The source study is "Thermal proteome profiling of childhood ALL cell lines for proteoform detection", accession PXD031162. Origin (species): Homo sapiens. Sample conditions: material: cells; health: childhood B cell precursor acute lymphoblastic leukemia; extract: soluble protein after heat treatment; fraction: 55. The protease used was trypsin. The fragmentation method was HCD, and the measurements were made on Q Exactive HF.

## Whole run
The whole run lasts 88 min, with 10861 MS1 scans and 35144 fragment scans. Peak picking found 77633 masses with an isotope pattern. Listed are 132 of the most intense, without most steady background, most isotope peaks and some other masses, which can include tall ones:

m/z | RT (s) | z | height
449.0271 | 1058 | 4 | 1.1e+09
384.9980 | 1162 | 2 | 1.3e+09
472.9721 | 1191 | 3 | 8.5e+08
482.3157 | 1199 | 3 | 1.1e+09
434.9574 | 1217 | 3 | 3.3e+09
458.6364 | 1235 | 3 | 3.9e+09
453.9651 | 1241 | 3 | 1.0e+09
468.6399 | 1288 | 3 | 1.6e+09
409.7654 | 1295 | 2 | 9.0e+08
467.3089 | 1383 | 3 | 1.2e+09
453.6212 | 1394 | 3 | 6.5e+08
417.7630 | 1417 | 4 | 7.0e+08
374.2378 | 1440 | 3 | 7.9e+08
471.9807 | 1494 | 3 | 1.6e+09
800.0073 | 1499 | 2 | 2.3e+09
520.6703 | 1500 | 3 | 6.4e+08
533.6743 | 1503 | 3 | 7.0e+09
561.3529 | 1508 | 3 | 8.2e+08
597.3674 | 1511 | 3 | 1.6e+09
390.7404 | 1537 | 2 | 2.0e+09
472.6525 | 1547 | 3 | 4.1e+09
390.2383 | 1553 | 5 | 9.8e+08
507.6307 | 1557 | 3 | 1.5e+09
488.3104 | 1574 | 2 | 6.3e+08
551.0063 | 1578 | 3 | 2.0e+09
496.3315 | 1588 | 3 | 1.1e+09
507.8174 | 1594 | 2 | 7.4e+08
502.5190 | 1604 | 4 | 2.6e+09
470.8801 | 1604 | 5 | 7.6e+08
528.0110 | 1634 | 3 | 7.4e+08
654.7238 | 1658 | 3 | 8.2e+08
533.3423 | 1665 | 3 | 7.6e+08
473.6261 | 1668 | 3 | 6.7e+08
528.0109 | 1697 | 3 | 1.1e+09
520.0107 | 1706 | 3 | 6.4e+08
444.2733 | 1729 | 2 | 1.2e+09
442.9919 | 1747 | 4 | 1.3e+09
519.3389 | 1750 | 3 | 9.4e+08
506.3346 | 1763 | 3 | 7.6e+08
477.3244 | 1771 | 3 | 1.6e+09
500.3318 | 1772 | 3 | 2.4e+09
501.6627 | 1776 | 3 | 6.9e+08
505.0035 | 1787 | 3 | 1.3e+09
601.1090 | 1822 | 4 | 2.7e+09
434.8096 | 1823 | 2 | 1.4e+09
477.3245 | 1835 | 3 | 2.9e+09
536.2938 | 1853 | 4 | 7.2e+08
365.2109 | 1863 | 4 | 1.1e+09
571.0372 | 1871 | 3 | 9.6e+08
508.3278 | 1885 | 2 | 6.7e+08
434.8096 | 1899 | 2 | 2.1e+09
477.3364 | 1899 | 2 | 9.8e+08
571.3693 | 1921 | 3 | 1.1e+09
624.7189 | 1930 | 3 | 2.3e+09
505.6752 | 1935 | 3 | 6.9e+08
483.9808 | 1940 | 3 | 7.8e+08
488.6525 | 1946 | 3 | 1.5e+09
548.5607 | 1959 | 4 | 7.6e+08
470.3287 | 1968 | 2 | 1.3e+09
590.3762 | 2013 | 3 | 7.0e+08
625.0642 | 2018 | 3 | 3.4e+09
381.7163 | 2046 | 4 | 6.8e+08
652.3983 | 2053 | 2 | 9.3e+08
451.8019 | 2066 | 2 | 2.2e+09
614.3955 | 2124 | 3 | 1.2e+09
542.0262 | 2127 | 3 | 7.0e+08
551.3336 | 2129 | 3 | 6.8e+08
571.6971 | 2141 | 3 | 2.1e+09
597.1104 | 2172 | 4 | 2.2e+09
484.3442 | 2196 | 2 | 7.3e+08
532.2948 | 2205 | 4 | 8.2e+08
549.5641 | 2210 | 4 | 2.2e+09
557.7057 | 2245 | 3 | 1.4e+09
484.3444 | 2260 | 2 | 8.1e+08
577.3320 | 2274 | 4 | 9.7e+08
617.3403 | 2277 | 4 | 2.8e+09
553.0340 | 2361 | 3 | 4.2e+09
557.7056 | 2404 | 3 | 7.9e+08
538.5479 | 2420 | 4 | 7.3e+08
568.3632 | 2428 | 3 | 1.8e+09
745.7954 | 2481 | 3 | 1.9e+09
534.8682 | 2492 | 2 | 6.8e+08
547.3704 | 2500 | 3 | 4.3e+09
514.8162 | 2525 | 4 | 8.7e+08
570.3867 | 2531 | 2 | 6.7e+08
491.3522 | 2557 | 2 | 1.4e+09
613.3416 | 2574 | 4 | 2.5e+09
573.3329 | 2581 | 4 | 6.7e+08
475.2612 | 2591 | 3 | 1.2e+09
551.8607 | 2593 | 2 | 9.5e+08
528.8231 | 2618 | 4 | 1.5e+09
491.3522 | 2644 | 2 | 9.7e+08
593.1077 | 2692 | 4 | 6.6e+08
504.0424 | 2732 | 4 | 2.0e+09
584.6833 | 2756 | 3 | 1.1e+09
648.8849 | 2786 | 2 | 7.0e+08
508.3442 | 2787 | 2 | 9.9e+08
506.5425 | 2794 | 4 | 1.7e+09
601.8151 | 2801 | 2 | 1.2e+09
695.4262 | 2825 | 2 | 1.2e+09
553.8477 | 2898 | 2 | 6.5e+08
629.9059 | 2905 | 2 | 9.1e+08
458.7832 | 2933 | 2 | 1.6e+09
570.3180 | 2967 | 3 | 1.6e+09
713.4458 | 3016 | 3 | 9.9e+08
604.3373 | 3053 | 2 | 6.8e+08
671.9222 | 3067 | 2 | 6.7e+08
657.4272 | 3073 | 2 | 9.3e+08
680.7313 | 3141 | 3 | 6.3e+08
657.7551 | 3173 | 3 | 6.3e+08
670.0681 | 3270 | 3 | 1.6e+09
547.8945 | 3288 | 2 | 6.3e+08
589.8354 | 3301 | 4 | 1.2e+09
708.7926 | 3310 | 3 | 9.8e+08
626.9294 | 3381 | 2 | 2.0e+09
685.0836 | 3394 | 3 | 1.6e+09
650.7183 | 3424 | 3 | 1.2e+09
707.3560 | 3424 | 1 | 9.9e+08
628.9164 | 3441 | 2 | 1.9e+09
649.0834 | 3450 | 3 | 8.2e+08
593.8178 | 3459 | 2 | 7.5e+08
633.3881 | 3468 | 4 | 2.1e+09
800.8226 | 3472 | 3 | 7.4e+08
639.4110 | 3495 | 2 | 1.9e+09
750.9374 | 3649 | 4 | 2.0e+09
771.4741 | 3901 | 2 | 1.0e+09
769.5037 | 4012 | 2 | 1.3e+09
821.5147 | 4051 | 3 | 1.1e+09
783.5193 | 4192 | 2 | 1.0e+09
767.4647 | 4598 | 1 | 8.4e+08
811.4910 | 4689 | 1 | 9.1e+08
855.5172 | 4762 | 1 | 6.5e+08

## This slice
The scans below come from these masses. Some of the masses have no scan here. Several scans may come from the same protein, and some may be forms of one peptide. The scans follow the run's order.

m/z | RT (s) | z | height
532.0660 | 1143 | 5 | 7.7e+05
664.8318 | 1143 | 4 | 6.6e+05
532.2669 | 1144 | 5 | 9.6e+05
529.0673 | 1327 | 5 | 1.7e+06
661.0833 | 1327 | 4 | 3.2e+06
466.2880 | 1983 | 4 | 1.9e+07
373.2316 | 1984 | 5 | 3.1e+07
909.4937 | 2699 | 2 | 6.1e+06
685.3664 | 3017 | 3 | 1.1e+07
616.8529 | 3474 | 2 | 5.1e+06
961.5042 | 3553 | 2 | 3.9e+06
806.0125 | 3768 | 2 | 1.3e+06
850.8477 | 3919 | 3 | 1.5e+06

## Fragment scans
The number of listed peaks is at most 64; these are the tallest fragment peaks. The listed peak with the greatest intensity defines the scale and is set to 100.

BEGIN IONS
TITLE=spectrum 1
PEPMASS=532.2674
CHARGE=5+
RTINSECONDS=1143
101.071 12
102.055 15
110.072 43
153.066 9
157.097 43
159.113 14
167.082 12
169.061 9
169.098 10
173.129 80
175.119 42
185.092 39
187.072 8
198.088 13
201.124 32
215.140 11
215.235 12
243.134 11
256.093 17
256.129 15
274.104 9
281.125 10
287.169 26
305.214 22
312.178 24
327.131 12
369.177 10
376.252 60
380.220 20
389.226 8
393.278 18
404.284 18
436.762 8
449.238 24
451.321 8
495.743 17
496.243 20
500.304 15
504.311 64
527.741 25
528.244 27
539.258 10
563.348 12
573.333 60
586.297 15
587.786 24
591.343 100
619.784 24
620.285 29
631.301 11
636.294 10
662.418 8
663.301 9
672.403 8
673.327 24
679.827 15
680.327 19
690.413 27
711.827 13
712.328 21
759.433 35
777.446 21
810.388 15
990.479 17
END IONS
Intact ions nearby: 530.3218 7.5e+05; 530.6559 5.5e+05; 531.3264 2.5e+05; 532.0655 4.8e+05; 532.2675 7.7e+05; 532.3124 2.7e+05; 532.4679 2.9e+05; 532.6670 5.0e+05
Rank 1: (+304.21)-AQSVSLEGSAPSPSPM(+15.99)HSHHHR picked at isotope +1
Estimated confidence: 0.99
Protein: RAS guanyl-releasing protein 2 (RASGRP2, Q7LDG7)
Fragment annotation: y(1) at 175.119, y(2) at 312.178, y(3) at 449.238, y(4) at 586.297, y(5) at 673.327, y(6) at 810.388, y(8)^2+ at 527.741, y(10)^2+ at 619.784, y(11)^2+ at 663.301, y(12)^2+ at 711.827, b(1) at 376.252, b(2) at 504.311, b(3) at 591.343, b(4) at 690.413, b(5) at 777.446, y(8)-CH4SO at 990.479, y(8)-CH4SO^2+ at 495.743, y(10)-CH4SO^2+ at 587.786, y(11)-CH4SO^2+ at 631.301, y(12)-CH4SO^2+ at 679.827, b(3)-H2O at 573.333, b(4)-H2O at 672.403, b(5)-H2O at 759.433, a(3) at 563.348, a(4) at 662.418, internal-PS-CO at 157.097, internal-PS-H2O at 167.082, internal-EG-H2O at 169.061, internal-AP at 169.098, internal-SL-CO at 173.129, internal-PS at 185.092, internal-EG at 187.072, internal-SL at 201.124, internal-LE-CO at 215.140, internal-LE at 243.134, internal-EGS-H2O at 256.093, internal-SAP at 256.129, internal-EGS at 274.104, internal-PSPS at 369.177, immonium Q at 101.071, immonium E at 102.055, immonium H at 110.072, intact tag at 305.214, y(8)-CH4SO^2+ isotope at 496.243, y(8)^2+ isotope at 528.244, y(10)^2+ isotope at 620.285, y(12)-CH4SO^2+ isotope at 680.327, y(12)^2+ isotope at 712.328

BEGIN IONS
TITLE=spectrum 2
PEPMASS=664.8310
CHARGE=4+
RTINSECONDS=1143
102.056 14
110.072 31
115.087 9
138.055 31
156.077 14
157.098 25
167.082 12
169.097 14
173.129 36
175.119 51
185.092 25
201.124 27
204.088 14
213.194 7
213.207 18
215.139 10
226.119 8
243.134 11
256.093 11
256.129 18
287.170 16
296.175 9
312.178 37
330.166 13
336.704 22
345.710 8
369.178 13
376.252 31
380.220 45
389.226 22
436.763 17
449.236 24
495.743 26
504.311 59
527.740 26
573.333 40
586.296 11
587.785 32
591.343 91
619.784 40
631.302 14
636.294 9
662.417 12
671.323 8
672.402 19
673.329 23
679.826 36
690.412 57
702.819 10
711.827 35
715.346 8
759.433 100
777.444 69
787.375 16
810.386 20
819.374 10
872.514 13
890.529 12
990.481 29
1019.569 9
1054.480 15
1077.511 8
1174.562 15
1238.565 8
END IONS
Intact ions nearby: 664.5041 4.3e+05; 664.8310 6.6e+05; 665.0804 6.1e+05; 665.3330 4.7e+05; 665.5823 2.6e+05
Rank 1: (+304.21)-AQSVSLEGSAPSPSPM(+15.99)HSHHHR
Estimated confidence: 0.99
Protein: RAS guanyl-releasing protein 2 (RASGRP2, Q7LDG7)
Fragment annotation: y(1) at 175.119, y(2) at 312.178, y(3) at 449.236, y(4) at 586.296, y(5) at 673.329, y(6) at 810.386, y(8) at 1054.480, y(8)^2+ at 527.740, y(10) at 1238.565, y(10)^2+ at 619.784, y(12)^2+ at 711.827, y(15)^2+ at 819.374, b(1) at 376.252, b(2) at 504.311, b(3) at 591.343, b(4) at 690.412, b(5) at 777.444, b(6) at 890.529, b(7) at 1019.569, y(8)-CH4SO at 990.481, y(8)-CH4SO^2+ at 495.743, y(9)-CH4SO at 1077.511, y(10)-CH4SO at 1174.562, y(10)-CH4SO^2+ at 587.785, y(12)-CH4SO^2+ at 679.826, y(12)-H2O^2+ at 702.819, y(15)-CH4SO^2+ at 787.375, b(3)-H2O at 573.333, b(4)-H2O at 672.402, b(5)-H2O at 759.433, b(6)-H2O at 872.514, a(4) at 662.417, internal-PS-CO at 157.098, internal-PS-H2O at 167.082, internal-AP at 169.097, internal-SL-CO at 173.129, internal-PS at 185.092, internal-SL at 201.124, internal-LE-CO at 215.139, internal-LE at 243.134, internal-SAP at 256.129, internal-SLE at 330.166, internal-PSPS at 369.178, immonium E at 102.056, immonium H at 110.072

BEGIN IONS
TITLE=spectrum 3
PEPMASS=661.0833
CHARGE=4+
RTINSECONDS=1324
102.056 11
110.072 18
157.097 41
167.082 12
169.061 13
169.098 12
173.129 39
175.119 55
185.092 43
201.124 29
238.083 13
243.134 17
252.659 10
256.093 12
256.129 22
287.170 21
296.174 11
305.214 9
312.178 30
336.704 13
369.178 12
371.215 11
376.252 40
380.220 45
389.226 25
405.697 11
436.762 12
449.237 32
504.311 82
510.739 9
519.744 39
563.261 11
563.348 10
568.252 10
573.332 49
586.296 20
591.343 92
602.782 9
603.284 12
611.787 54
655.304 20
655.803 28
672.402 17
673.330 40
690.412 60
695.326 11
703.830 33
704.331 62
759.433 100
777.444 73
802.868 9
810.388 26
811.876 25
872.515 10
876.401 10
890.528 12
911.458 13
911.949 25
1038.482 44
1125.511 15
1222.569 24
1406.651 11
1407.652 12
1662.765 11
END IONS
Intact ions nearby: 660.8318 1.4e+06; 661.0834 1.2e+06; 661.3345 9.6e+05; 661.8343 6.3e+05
Rank 1: (+304.21)-AQSVSLEGSAPSPSPMHSHHHR picked at isotope +1
Estimated confidence: 0.99
Protein: RAS guanyl-releasing protein 2 (RASGRP2, Q7LDG7)
Fragment annotation: y(1) at 175.119, y(2) at 312.178, y(3) at 449.237, y(4) at 586.296, y(5) at 673.330, y(6) at 810.388, y(6)^2+ at 405.697, y(8) at 1038.482, y(8)^2+ at 519.744, y(9) at 1125.511, y(9)^2+ at 563.261, y(10) at 1222.569, y(10)^2+ at 611.787, y(11)^2+ at 655.304, y(12) at 1406.651, y(12)^2+ at 703.830, b(1) at 376.252, b(2) at 504.311, b(3) at 591.343, b(4) at 690.412, b(5) at 777.444, b(6) at 890.528, y(8)-H2O^2+ at 510.739, y(10)-H2O^2+ at 602.782, y(15)-NH3^2+ at 802.868, b(3)-H2O at 573.332, b(4)-H2O at 672.402, b(5)-H2O at 759.433, b(6)-H2O at 872.515, a(3) at 563.348, internal-PS-CO at 157.097, internal-PS-H2O at 167.082, internal-AP at 169.098, internal-SL-CO at 173.129, internal-PS at 185.092, internal-SL at 201.124, internal-LE at 243.134, internal-SAP at 256.129, internal-PSPS at 369.178, immonium E at 102.056, immonium H at 110.072, intact tag at 305.214, y(10)-H2O^2+ isotope at 603.284, y(11)^2+ isotope at 655.803, y(12)^2+ isotope at 704.331, y(12) isotope at 1407.652

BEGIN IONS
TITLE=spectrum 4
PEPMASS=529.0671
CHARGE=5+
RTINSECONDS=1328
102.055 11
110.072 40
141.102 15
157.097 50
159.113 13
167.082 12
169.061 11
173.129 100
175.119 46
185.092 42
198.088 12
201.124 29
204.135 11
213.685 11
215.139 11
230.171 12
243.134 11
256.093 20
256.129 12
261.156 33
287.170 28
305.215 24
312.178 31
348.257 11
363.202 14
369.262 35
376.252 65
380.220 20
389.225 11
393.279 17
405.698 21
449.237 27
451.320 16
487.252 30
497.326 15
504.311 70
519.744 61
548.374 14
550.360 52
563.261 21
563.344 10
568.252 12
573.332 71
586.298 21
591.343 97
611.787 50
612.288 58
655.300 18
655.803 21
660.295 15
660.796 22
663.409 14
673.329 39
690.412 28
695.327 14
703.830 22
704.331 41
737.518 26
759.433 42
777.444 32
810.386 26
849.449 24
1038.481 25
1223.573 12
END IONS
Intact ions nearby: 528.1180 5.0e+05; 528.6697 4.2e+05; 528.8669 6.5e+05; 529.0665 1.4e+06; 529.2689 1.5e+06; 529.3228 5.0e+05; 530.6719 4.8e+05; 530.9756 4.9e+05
Rank 1: (+304.21)-AQSVSLEGSAPSPSPMHSHHHR picked at isotope +1
Estimated confidence: 0.99
Protein: RAS guanyl-releasing protein 2 (RASGRP2, Q7LDG7)
Fragment annotation: y(1) at 175.119, y(2) at 312.178, y(3) at 449.237, y(4) at 586.298, y(5) at 673.329, y(6) at 810.386, y(6)^2+ at 405.698, y(8) at 1038.481, y(8)^2+ at 519.744, y(9)^2+ at 563.261, y(10)^2+ at 611.787, y(11)^2+ at 655.300, y(12)^2+ at 703.830, b(1) at 376.252, b(2) at 504.311, b(3) at 591.343, b(4) at 690.412, b(5) at 777.444, b(3)-H2O at 573.332, b(5)-H2O at 759.433, a(1) at 348.257, a(3) at 563.344, internal-PS-CO at 157.097, internal-PS-H2O at 167.082, internal-SL-CO at 173.129, internal-PS at 185.092, internal-SL at 201.124, internal-LE-CO at 215.139, internal-LE at 243.134, internal-SAP at 256.129, immonium E at 102.055, immonium H at 110.072, intact tag at 305.215, y(10)^2+ isotope at 612.288, y(11)^2+ isotope at 655.803, y(12)^2+ isotope at 704.331

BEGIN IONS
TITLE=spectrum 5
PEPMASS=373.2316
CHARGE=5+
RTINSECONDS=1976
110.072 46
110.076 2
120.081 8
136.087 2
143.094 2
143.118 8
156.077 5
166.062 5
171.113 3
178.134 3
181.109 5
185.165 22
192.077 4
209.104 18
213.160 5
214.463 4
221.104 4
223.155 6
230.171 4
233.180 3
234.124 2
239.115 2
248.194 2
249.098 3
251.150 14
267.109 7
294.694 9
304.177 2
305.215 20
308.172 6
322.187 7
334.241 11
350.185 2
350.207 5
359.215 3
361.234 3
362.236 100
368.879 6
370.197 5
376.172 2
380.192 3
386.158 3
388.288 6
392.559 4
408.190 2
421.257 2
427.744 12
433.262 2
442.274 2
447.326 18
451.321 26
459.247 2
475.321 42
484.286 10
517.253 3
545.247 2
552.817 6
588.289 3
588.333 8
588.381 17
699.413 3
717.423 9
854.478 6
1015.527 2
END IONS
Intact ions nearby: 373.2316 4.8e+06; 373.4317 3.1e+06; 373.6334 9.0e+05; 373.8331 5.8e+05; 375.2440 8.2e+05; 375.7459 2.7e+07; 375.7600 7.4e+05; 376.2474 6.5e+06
Rank 1: (+304.21)-GLLVAHLHEHK(+304.21)
Estimated confidence: 0.99
Protein: Phosphoinositide 3-kinase regulatory subunit 4 (PIK3R4, Q99570)
Fragment annotation: y(1) at 451.321, y(2) at 588.381, y(2)^2+ at 294.694, y(3) at 717.423, y(3)^2+ at 359.215, y(4) at 854.478, y(4)^2+ at 427.744, y(5)^2+ at 484.286, y(6)^2+ at 552.817, y(6)^3+ at 368.879, y(7)^2+ at 588.333, y(7)^3+ at 392.559, b(1) at 362.236, b(2) at 475.321, y(3)-H2O at 699.413, y(3)-H2O^2+ at 350.207, a(1) at 334.241, a(2) at 447.326, internal-VA-CO at 143.118, internal-VA at 171.113, internal-AH-CO at 181.109, internal-LV-CO at 185.165, internal-AH at 209.104, internal-LV at 213.160, internal-HL-CO at 223.155, internal-HE-CO at 239.115, internal-HE-H2O at 249.098, internal-HL at 251.150, internal-HE at 267.109, internal-VAH at 308.172, internal-AHL at 322.187, internal-LHE at 380.192, internal-LVAH at 421.257, internal-AHLH at 459.247, internal-HLHE at 517.253, immonium H at 110.072, intact tag at 305.215

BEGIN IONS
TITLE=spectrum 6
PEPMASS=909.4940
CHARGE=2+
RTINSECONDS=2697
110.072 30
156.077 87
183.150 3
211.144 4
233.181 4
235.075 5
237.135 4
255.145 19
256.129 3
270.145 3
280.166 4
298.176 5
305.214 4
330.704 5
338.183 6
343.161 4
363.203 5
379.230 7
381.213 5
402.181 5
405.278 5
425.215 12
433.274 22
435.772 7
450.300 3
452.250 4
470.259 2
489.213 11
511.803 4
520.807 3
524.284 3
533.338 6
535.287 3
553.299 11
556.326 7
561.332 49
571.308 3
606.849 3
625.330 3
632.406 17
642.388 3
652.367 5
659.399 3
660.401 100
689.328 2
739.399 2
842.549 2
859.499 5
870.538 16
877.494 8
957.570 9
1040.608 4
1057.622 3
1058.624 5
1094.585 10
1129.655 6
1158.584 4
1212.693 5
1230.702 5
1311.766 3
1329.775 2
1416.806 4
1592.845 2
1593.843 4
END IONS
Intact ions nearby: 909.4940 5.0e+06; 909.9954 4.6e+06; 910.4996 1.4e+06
Rank 1: (+304.21)-QQVPLSTATVSM(+15.99)VH
Estimated confidence: 0.99
Protein: RNA polymerase II subunit A C-terminal domain phosphatase (CTDP1, Q9Y5B0)
Fragment annotation: y(1) at 156.077, y(2) at 255.145, y(3) at 402.181, y(4) at 489.213, y(6) at 689.328, y(11) at 1158.584, b(1) at 433.274, b(2) at 561.332, b(3) at 660.401, b(5) at 870.538, b(6) at 957.570, b(7) at 1058.624, b(8) at 1129.655, b(9) at 1230.702, b(10) at 1329.775, b(11) at 1416.806, y(2)-H2O at 237.135, y(3)-CH4SO at 338.183, y(4)-CH4SO at 425.215, y(5)-CH4SO at 524.284, y(6)-CH4SO at 625.330, y(11)-CH4SO at 1094.585, b(3)-H2O at 642.388, b(7)-H2O at 1040.608, b(9)-H2O at 1212.693, b(10)-H2O at 1311.766, a(1) at 405.278, a(2) at 533.338, a(3) at 632.406, a(5) at 842.549, parent-CH4SO^2+ at 877.494, internal-PL-CO at 183.150, internal-PL at 211.144, internal-SM(+15.99) at 235.075, internal-PLS-H2O at 280.166, internal-PLS at 298.176, internal-PLSTA at 470.259, internal-PLSTAT at 571.308, immonium H at 110.072, intact tag at 305.214

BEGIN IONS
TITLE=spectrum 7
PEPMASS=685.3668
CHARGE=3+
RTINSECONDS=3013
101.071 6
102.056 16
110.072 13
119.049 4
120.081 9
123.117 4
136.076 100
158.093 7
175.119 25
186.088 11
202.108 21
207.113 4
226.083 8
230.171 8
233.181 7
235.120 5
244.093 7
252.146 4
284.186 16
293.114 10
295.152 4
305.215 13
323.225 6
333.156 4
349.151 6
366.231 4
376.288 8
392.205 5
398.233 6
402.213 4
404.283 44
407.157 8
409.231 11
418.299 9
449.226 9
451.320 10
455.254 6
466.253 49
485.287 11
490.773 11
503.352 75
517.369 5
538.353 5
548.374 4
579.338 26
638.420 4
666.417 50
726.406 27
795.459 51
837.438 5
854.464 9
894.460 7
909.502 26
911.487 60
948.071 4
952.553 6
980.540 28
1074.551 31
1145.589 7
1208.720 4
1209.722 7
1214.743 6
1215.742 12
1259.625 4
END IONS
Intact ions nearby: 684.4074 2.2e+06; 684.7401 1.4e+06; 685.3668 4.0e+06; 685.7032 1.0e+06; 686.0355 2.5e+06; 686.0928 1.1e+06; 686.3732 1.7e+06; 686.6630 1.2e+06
Rank 1: (+304.21)-VVYENAYGQFIGPHR
Estimated confidence: 0.99
Protein: Thioredoxin reductase 1, cytoplasmic (TXNRD1, Q16881)
Fragment annotation: y(1) at 175.119, y(3) at 409.231, y(4) at 466.253, y(5) at 579.338, y(6) at 726.406, y(7) at 854.464, y(8) at 911.487, y(9) at 1074.551, y(10) at 1145.589, y(11) at 1259.625, b(1) at 404.283, b(2) at 503.352, b(3) at 666.417, b(4) at 795.459, b(5) at 909.502, b(6) at 980.540, y(1)-NH3 at 158.093, y(2)-NH3 at 295.152, y(3)-NH3 at 392.205, y(4)-NH3 at 449.226, y(7)-NH3 at 837.438, y(8)-NH3 at 894.460, a(1) at 376.288, a(3) at 638.420, internal-NA at 186.088, internal-EN-H2O at 226.083, internal-PH at 235.120, internal-EN at 244.093, internal-YE at 293.114, internal-GQF at 333.156, internal-NAY at 349.151, internal-YEN at 407.157, immonium Q at 101.071, immonium E at 102.056, immonium H at 110.072, immonium F at 120.081, immonium Y at 136.076, intact tag at 305.215

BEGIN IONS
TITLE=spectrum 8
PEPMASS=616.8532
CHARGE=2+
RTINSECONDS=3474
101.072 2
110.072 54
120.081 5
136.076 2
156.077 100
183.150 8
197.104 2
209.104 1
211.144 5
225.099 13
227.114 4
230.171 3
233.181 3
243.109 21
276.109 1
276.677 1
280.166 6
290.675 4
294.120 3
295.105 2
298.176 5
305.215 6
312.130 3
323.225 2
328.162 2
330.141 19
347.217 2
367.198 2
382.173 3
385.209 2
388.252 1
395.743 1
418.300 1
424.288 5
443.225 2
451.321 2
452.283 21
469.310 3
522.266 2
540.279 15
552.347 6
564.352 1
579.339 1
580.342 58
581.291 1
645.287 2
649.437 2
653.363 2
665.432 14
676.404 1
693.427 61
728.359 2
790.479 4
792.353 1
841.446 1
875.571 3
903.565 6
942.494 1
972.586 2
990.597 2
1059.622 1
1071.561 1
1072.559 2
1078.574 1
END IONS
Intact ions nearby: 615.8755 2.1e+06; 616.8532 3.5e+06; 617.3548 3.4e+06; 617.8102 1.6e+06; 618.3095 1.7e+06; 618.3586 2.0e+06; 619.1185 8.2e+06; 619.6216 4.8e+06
Rank 1: (+304.21)-FQLPISSH
Estimated confidence: 0.99
Protein: Phosphoinositide 3-kinase regulatory subunit 4 (PIK3R4, Q99570)
Fragment annotation: y(1) at 156.077, y(2) at 243.109, y(3) at 330.141, y(4) at 443.225, y(5) at 540.279, y(6) at 653.363, b(1) at 452.283, b(2) at 580.342, b(3) at 693.427, b(4) at 790.479, b(5) at 903.565, b(6) at 990.597, y(2)-H2O at 225.099, y(3)-H2O at 312.130, y(5)-H2O at 522.266, b(3)-NH3 at 676.404, b(6)-H2O at 972.586, b(7)-H2O at 1059.622, a(1) at 424.288, a(2) at 552.347, a(3) at 665.432, a(5) at 875.571, internal-LP-CO at 183.150, internal-LP at 211.144, internal-PIS-H2O at 280.166, internal-PIS at 298.176, internal-PISS at 385.209, immonium Q at 101.072, immonium H at 110.072, immonium F at 120.081, intact tag at 305.215

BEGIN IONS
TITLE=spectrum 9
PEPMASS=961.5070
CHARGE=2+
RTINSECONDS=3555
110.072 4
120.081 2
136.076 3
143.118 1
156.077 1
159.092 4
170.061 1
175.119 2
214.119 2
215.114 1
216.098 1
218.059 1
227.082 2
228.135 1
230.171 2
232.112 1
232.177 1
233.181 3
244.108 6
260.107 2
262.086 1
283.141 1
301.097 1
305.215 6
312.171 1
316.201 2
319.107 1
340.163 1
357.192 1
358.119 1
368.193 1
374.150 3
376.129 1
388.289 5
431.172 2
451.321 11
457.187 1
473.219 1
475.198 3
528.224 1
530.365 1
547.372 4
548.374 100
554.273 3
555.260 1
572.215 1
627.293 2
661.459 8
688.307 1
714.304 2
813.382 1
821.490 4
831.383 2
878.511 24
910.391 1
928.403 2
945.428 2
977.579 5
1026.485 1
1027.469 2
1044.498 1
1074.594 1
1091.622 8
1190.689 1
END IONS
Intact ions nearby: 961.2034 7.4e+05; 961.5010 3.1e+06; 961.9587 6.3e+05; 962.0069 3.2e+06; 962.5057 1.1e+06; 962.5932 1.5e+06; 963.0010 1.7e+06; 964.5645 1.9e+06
Rank 1: WGLGGTC(+57.02)VNVGC(+57.02)IPK(+304.21)
Estimated confidence: 0.99
Protein: Thioredoxin reductase 1, cytoplasmic (TXNRD1, Q16881) (or a close relative)
Fragment annotation: y(1) at 451.321, y(2) at 548.374, y(3) at 661.459, y(4) at 821.490, y(5) at 878.511, y(6) at 977.579, y(7) at 1091.622, y(8) at 1190.689, b(2) at 244.108, b(3) at 357.192, b(8) at 831.383, b(9) at 945.428, b(10) at 1044.498, y(2)-H2O at 530.365, y(7)-NH3 at 1074.594, b(6)-H2O at 554.273, b(7)-H2O at 714.304, b(9)-NH3 at 928.403, b(10)-H2O at 1026.485, b(10)-NH3 at 1027.469, internal-VN at 214.119, internal-GGT at 216.098, internal-GC(+57.02) at 218.059, internal-GLG at 228.135, internal-C(+57.02)V-CO at 232.112, internal-C(+57.02)V at 260.107, internal-TC(+57.02) at 262.086, internal-GTC(+57.02)-H2O at 301.097, internal-GTC(+57.02) at 319.107, internal-C(+57.02)VN at 374.150, internal-GGTC(+57.02) at 376.129, internal-NVGC(+57.02) at 431.172, internal-C(+57.02)VNV at 473.219, internal-TC(+57.02)VN at 475.198, immonium W at 159.092, intact tag at 305.215

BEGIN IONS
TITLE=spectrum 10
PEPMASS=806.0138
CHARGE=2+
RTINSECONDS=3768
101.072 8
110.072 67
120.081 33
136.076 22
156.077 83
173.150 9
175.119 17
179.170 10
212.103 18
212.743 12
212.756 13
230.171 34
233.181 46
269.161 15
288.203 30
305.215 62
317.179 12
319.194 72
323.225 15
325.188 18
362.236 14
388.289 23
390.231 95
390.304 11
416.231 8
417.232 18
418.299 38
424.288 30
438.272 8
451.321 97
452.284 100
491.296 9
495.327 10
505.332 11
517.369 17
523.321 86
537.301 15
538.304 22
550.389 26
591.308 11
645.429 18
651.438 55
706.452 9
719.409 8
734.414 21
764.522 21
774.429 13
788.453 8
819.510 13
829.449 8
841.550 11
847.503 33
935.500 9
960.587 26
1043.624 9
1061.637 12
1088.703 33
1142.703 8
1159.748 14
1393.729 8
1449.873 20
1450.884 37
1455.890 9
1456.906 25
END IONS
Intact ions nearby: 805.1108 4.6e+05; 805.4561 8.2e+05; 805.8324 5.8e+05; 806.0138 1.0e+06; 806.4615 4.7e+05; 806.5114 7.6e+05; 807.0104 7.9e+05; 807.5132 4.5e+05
Rank 1: (+304.21)-FAPNLITVK(+304.21)
Estimated confidence: 0.99
Protein: RNA polymerase II subunit A C-terminal domain phosphatase (CTDP1, Q9Y5B0)
Fragment annotation: y(1) at 451.321, y(2) at 550.389, y(3) at 651.438, y(4) at 764.522, y(7) at 1088.703, y(8) at 1159.748, b(1) at 452.284, b(2) at 523.321, b(4) at 734.414, b(5) at 847.503, b(6) at 960.587, b(7) at 1061.637, b(7)-H2O at 1043.624, b(8)-H2O at 1142.703, a(1) at 424.288, a(2) at 495.327, a(5) at 819.510, internal-PNL at 325.188, internal-PNLI at 438.272, immonium F at 120.081, intact tag at 305.215

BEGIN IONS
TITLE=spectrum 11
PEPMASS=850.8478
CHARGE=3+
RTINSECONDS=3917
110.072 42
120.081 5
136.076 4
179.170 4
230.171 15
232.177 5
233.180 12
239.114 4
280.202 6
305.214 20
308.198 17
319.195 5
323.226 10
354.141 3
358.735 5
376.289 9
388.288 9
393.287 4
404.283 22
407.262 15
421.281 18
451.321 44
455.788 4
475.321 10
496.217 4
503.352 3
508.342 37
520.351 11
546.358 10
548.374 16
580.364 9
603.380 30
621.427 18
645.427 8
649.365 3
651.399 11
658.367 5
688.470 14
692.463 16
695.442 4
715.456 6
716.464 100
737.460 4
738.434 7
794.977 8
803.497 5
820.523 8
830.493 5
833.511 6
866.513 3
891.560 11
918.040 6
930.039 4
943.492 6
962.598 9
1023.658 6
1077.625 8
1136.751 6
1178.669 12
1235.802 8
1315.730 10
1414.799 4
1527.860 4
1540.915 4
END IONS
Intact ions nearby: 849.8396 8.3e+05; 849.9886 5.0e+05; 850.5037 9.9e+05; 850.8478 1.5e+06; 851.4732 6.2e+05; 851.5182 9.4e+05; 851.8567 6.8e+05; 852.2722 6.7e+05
Rank 1: (+304.21)-VAAGLPPILVHTDAAQALGK(+304.21)
Estimated confidence: 0.99
Protein: Selenocysteine lyase (SCLY, Q96I15)
Fragment annotation: y(1) at 451.321, y(2) at 508.342, y(3) at 621.427, y(4) at 692.463, y(5) at 820.523, y(6) at 891.560, y(7) at 962.598, y(8) at 1077.625, y(9) at 1178.669, y(10) at 1315.730, y(10)^2+ at 658.367, y(11) at 1414.799, y(15)^2+ at 918.040, b(1) at 404.283, b(2) at 475.321, b(3) at 546.358, b(4) at 603.380, b(5) at 716.464, b(8) at 1023.658, b(10) at 1235.802, b(12)^2+ at 737.460, b(13)^2+ at 794.977, b(14)^2+ at 830.493, b(16)^2+ at 930.039, y(5)-NH3 at 803.497, y(10)-H2O^2+ at 649.365, a(1) at 376.289, a(5) at 688.470, internal-HT at 239.114, internal-LPP at 308.198, internal-HTD at 354.141, internal-LPPI at 421.281, internal-PPILV at 520.351, immonium H at 110.072, intact tag at 305.214

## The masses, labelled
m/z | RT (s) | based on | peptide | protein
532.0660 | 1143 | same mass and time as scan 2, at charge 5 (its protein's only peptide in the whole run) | (+304.21)-AQSVSLEGSAPSPSPM(+15.99)HSHHHR | RASGRP2 (rests on one peptide)
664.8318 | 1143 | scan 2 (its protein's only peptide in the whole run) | (+304.21)-AQSVSLEGSAPSPSPM(+15.99)HSHHHR | RASGRP2 (rests on one peptide)
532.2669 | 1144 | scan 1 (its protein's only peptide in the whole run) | (+304.21)-AQSVSLEGSAPSPSPM(+15.99)HSHHHR picked at isotope +1 | RASGRP2 (rests on one peptide)
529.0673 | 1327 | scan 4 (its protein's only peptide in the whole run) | (+304.21)-AQSVSLEGSAPSPSPMHSHHHR picked at isotope +1 | RASGRP2 (rests on one peptide)
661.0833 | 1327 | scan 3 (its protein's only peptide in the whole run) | (+304.21)-AQSVSLEGSAPSPSPMHSHHHR picked at isotope +1 | RASGRP2 (rests on one peptide)
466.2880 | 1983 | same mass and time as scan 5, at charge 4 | (+304.21)-GLLVAHLHEHK(+304.21) | PIK3R4
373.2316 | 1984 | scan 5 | (+304.21)-GLLVAHLHEHK(+304.21) | PIK3R4
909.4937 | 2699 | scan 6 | (+304.21)-QQVPLSTATVSM(+15.99)VH | CTDP1
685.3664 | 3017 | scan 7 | (+304.21)-VVYENAYGQFIGPHR | TXNRD1
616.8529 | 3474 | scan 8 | (+304.21)-FQLPISSH | PIK3R4
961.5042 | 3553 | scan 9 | WGLGGTC(+57.02)VNVGC(+57.02)IPK(+304.21) | TXNRD1 (or a close relative)
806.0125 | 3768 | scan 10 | (+304.21)-FAPNLITVK(+304.21) | CTDP1
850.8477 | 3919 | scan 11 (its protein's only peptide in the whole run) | (+304.21)-VAAGLPPILVHTDAAQALGK(+304.21) | SCLY (rests on one peptide)

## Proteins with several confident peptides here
- Scans 5 and 8: 2 peptides of Phosphoinositide 3-kinase regulatory subunit 4 (PIK3R4, Q99570). These scans cover residues 983-993 and 1172-1179 of its 1358 residues.
- Scans 6 and 10: 2 peptides of RNA polymerase II subunit A C-terminal domain phosphatase (CTDP1, Q9Y5B0). These scans cover residues 141-154 and 310-318 of its 961 residues.
- Scans 7 and 9: 2 peptides of Thioredoxin reductase 1, cytoplasmic (TXNRD1, Q16881). These scans cover residues 203-217 and 275-289 of its 649 residues. 1 of the peptides could also come from a close relative.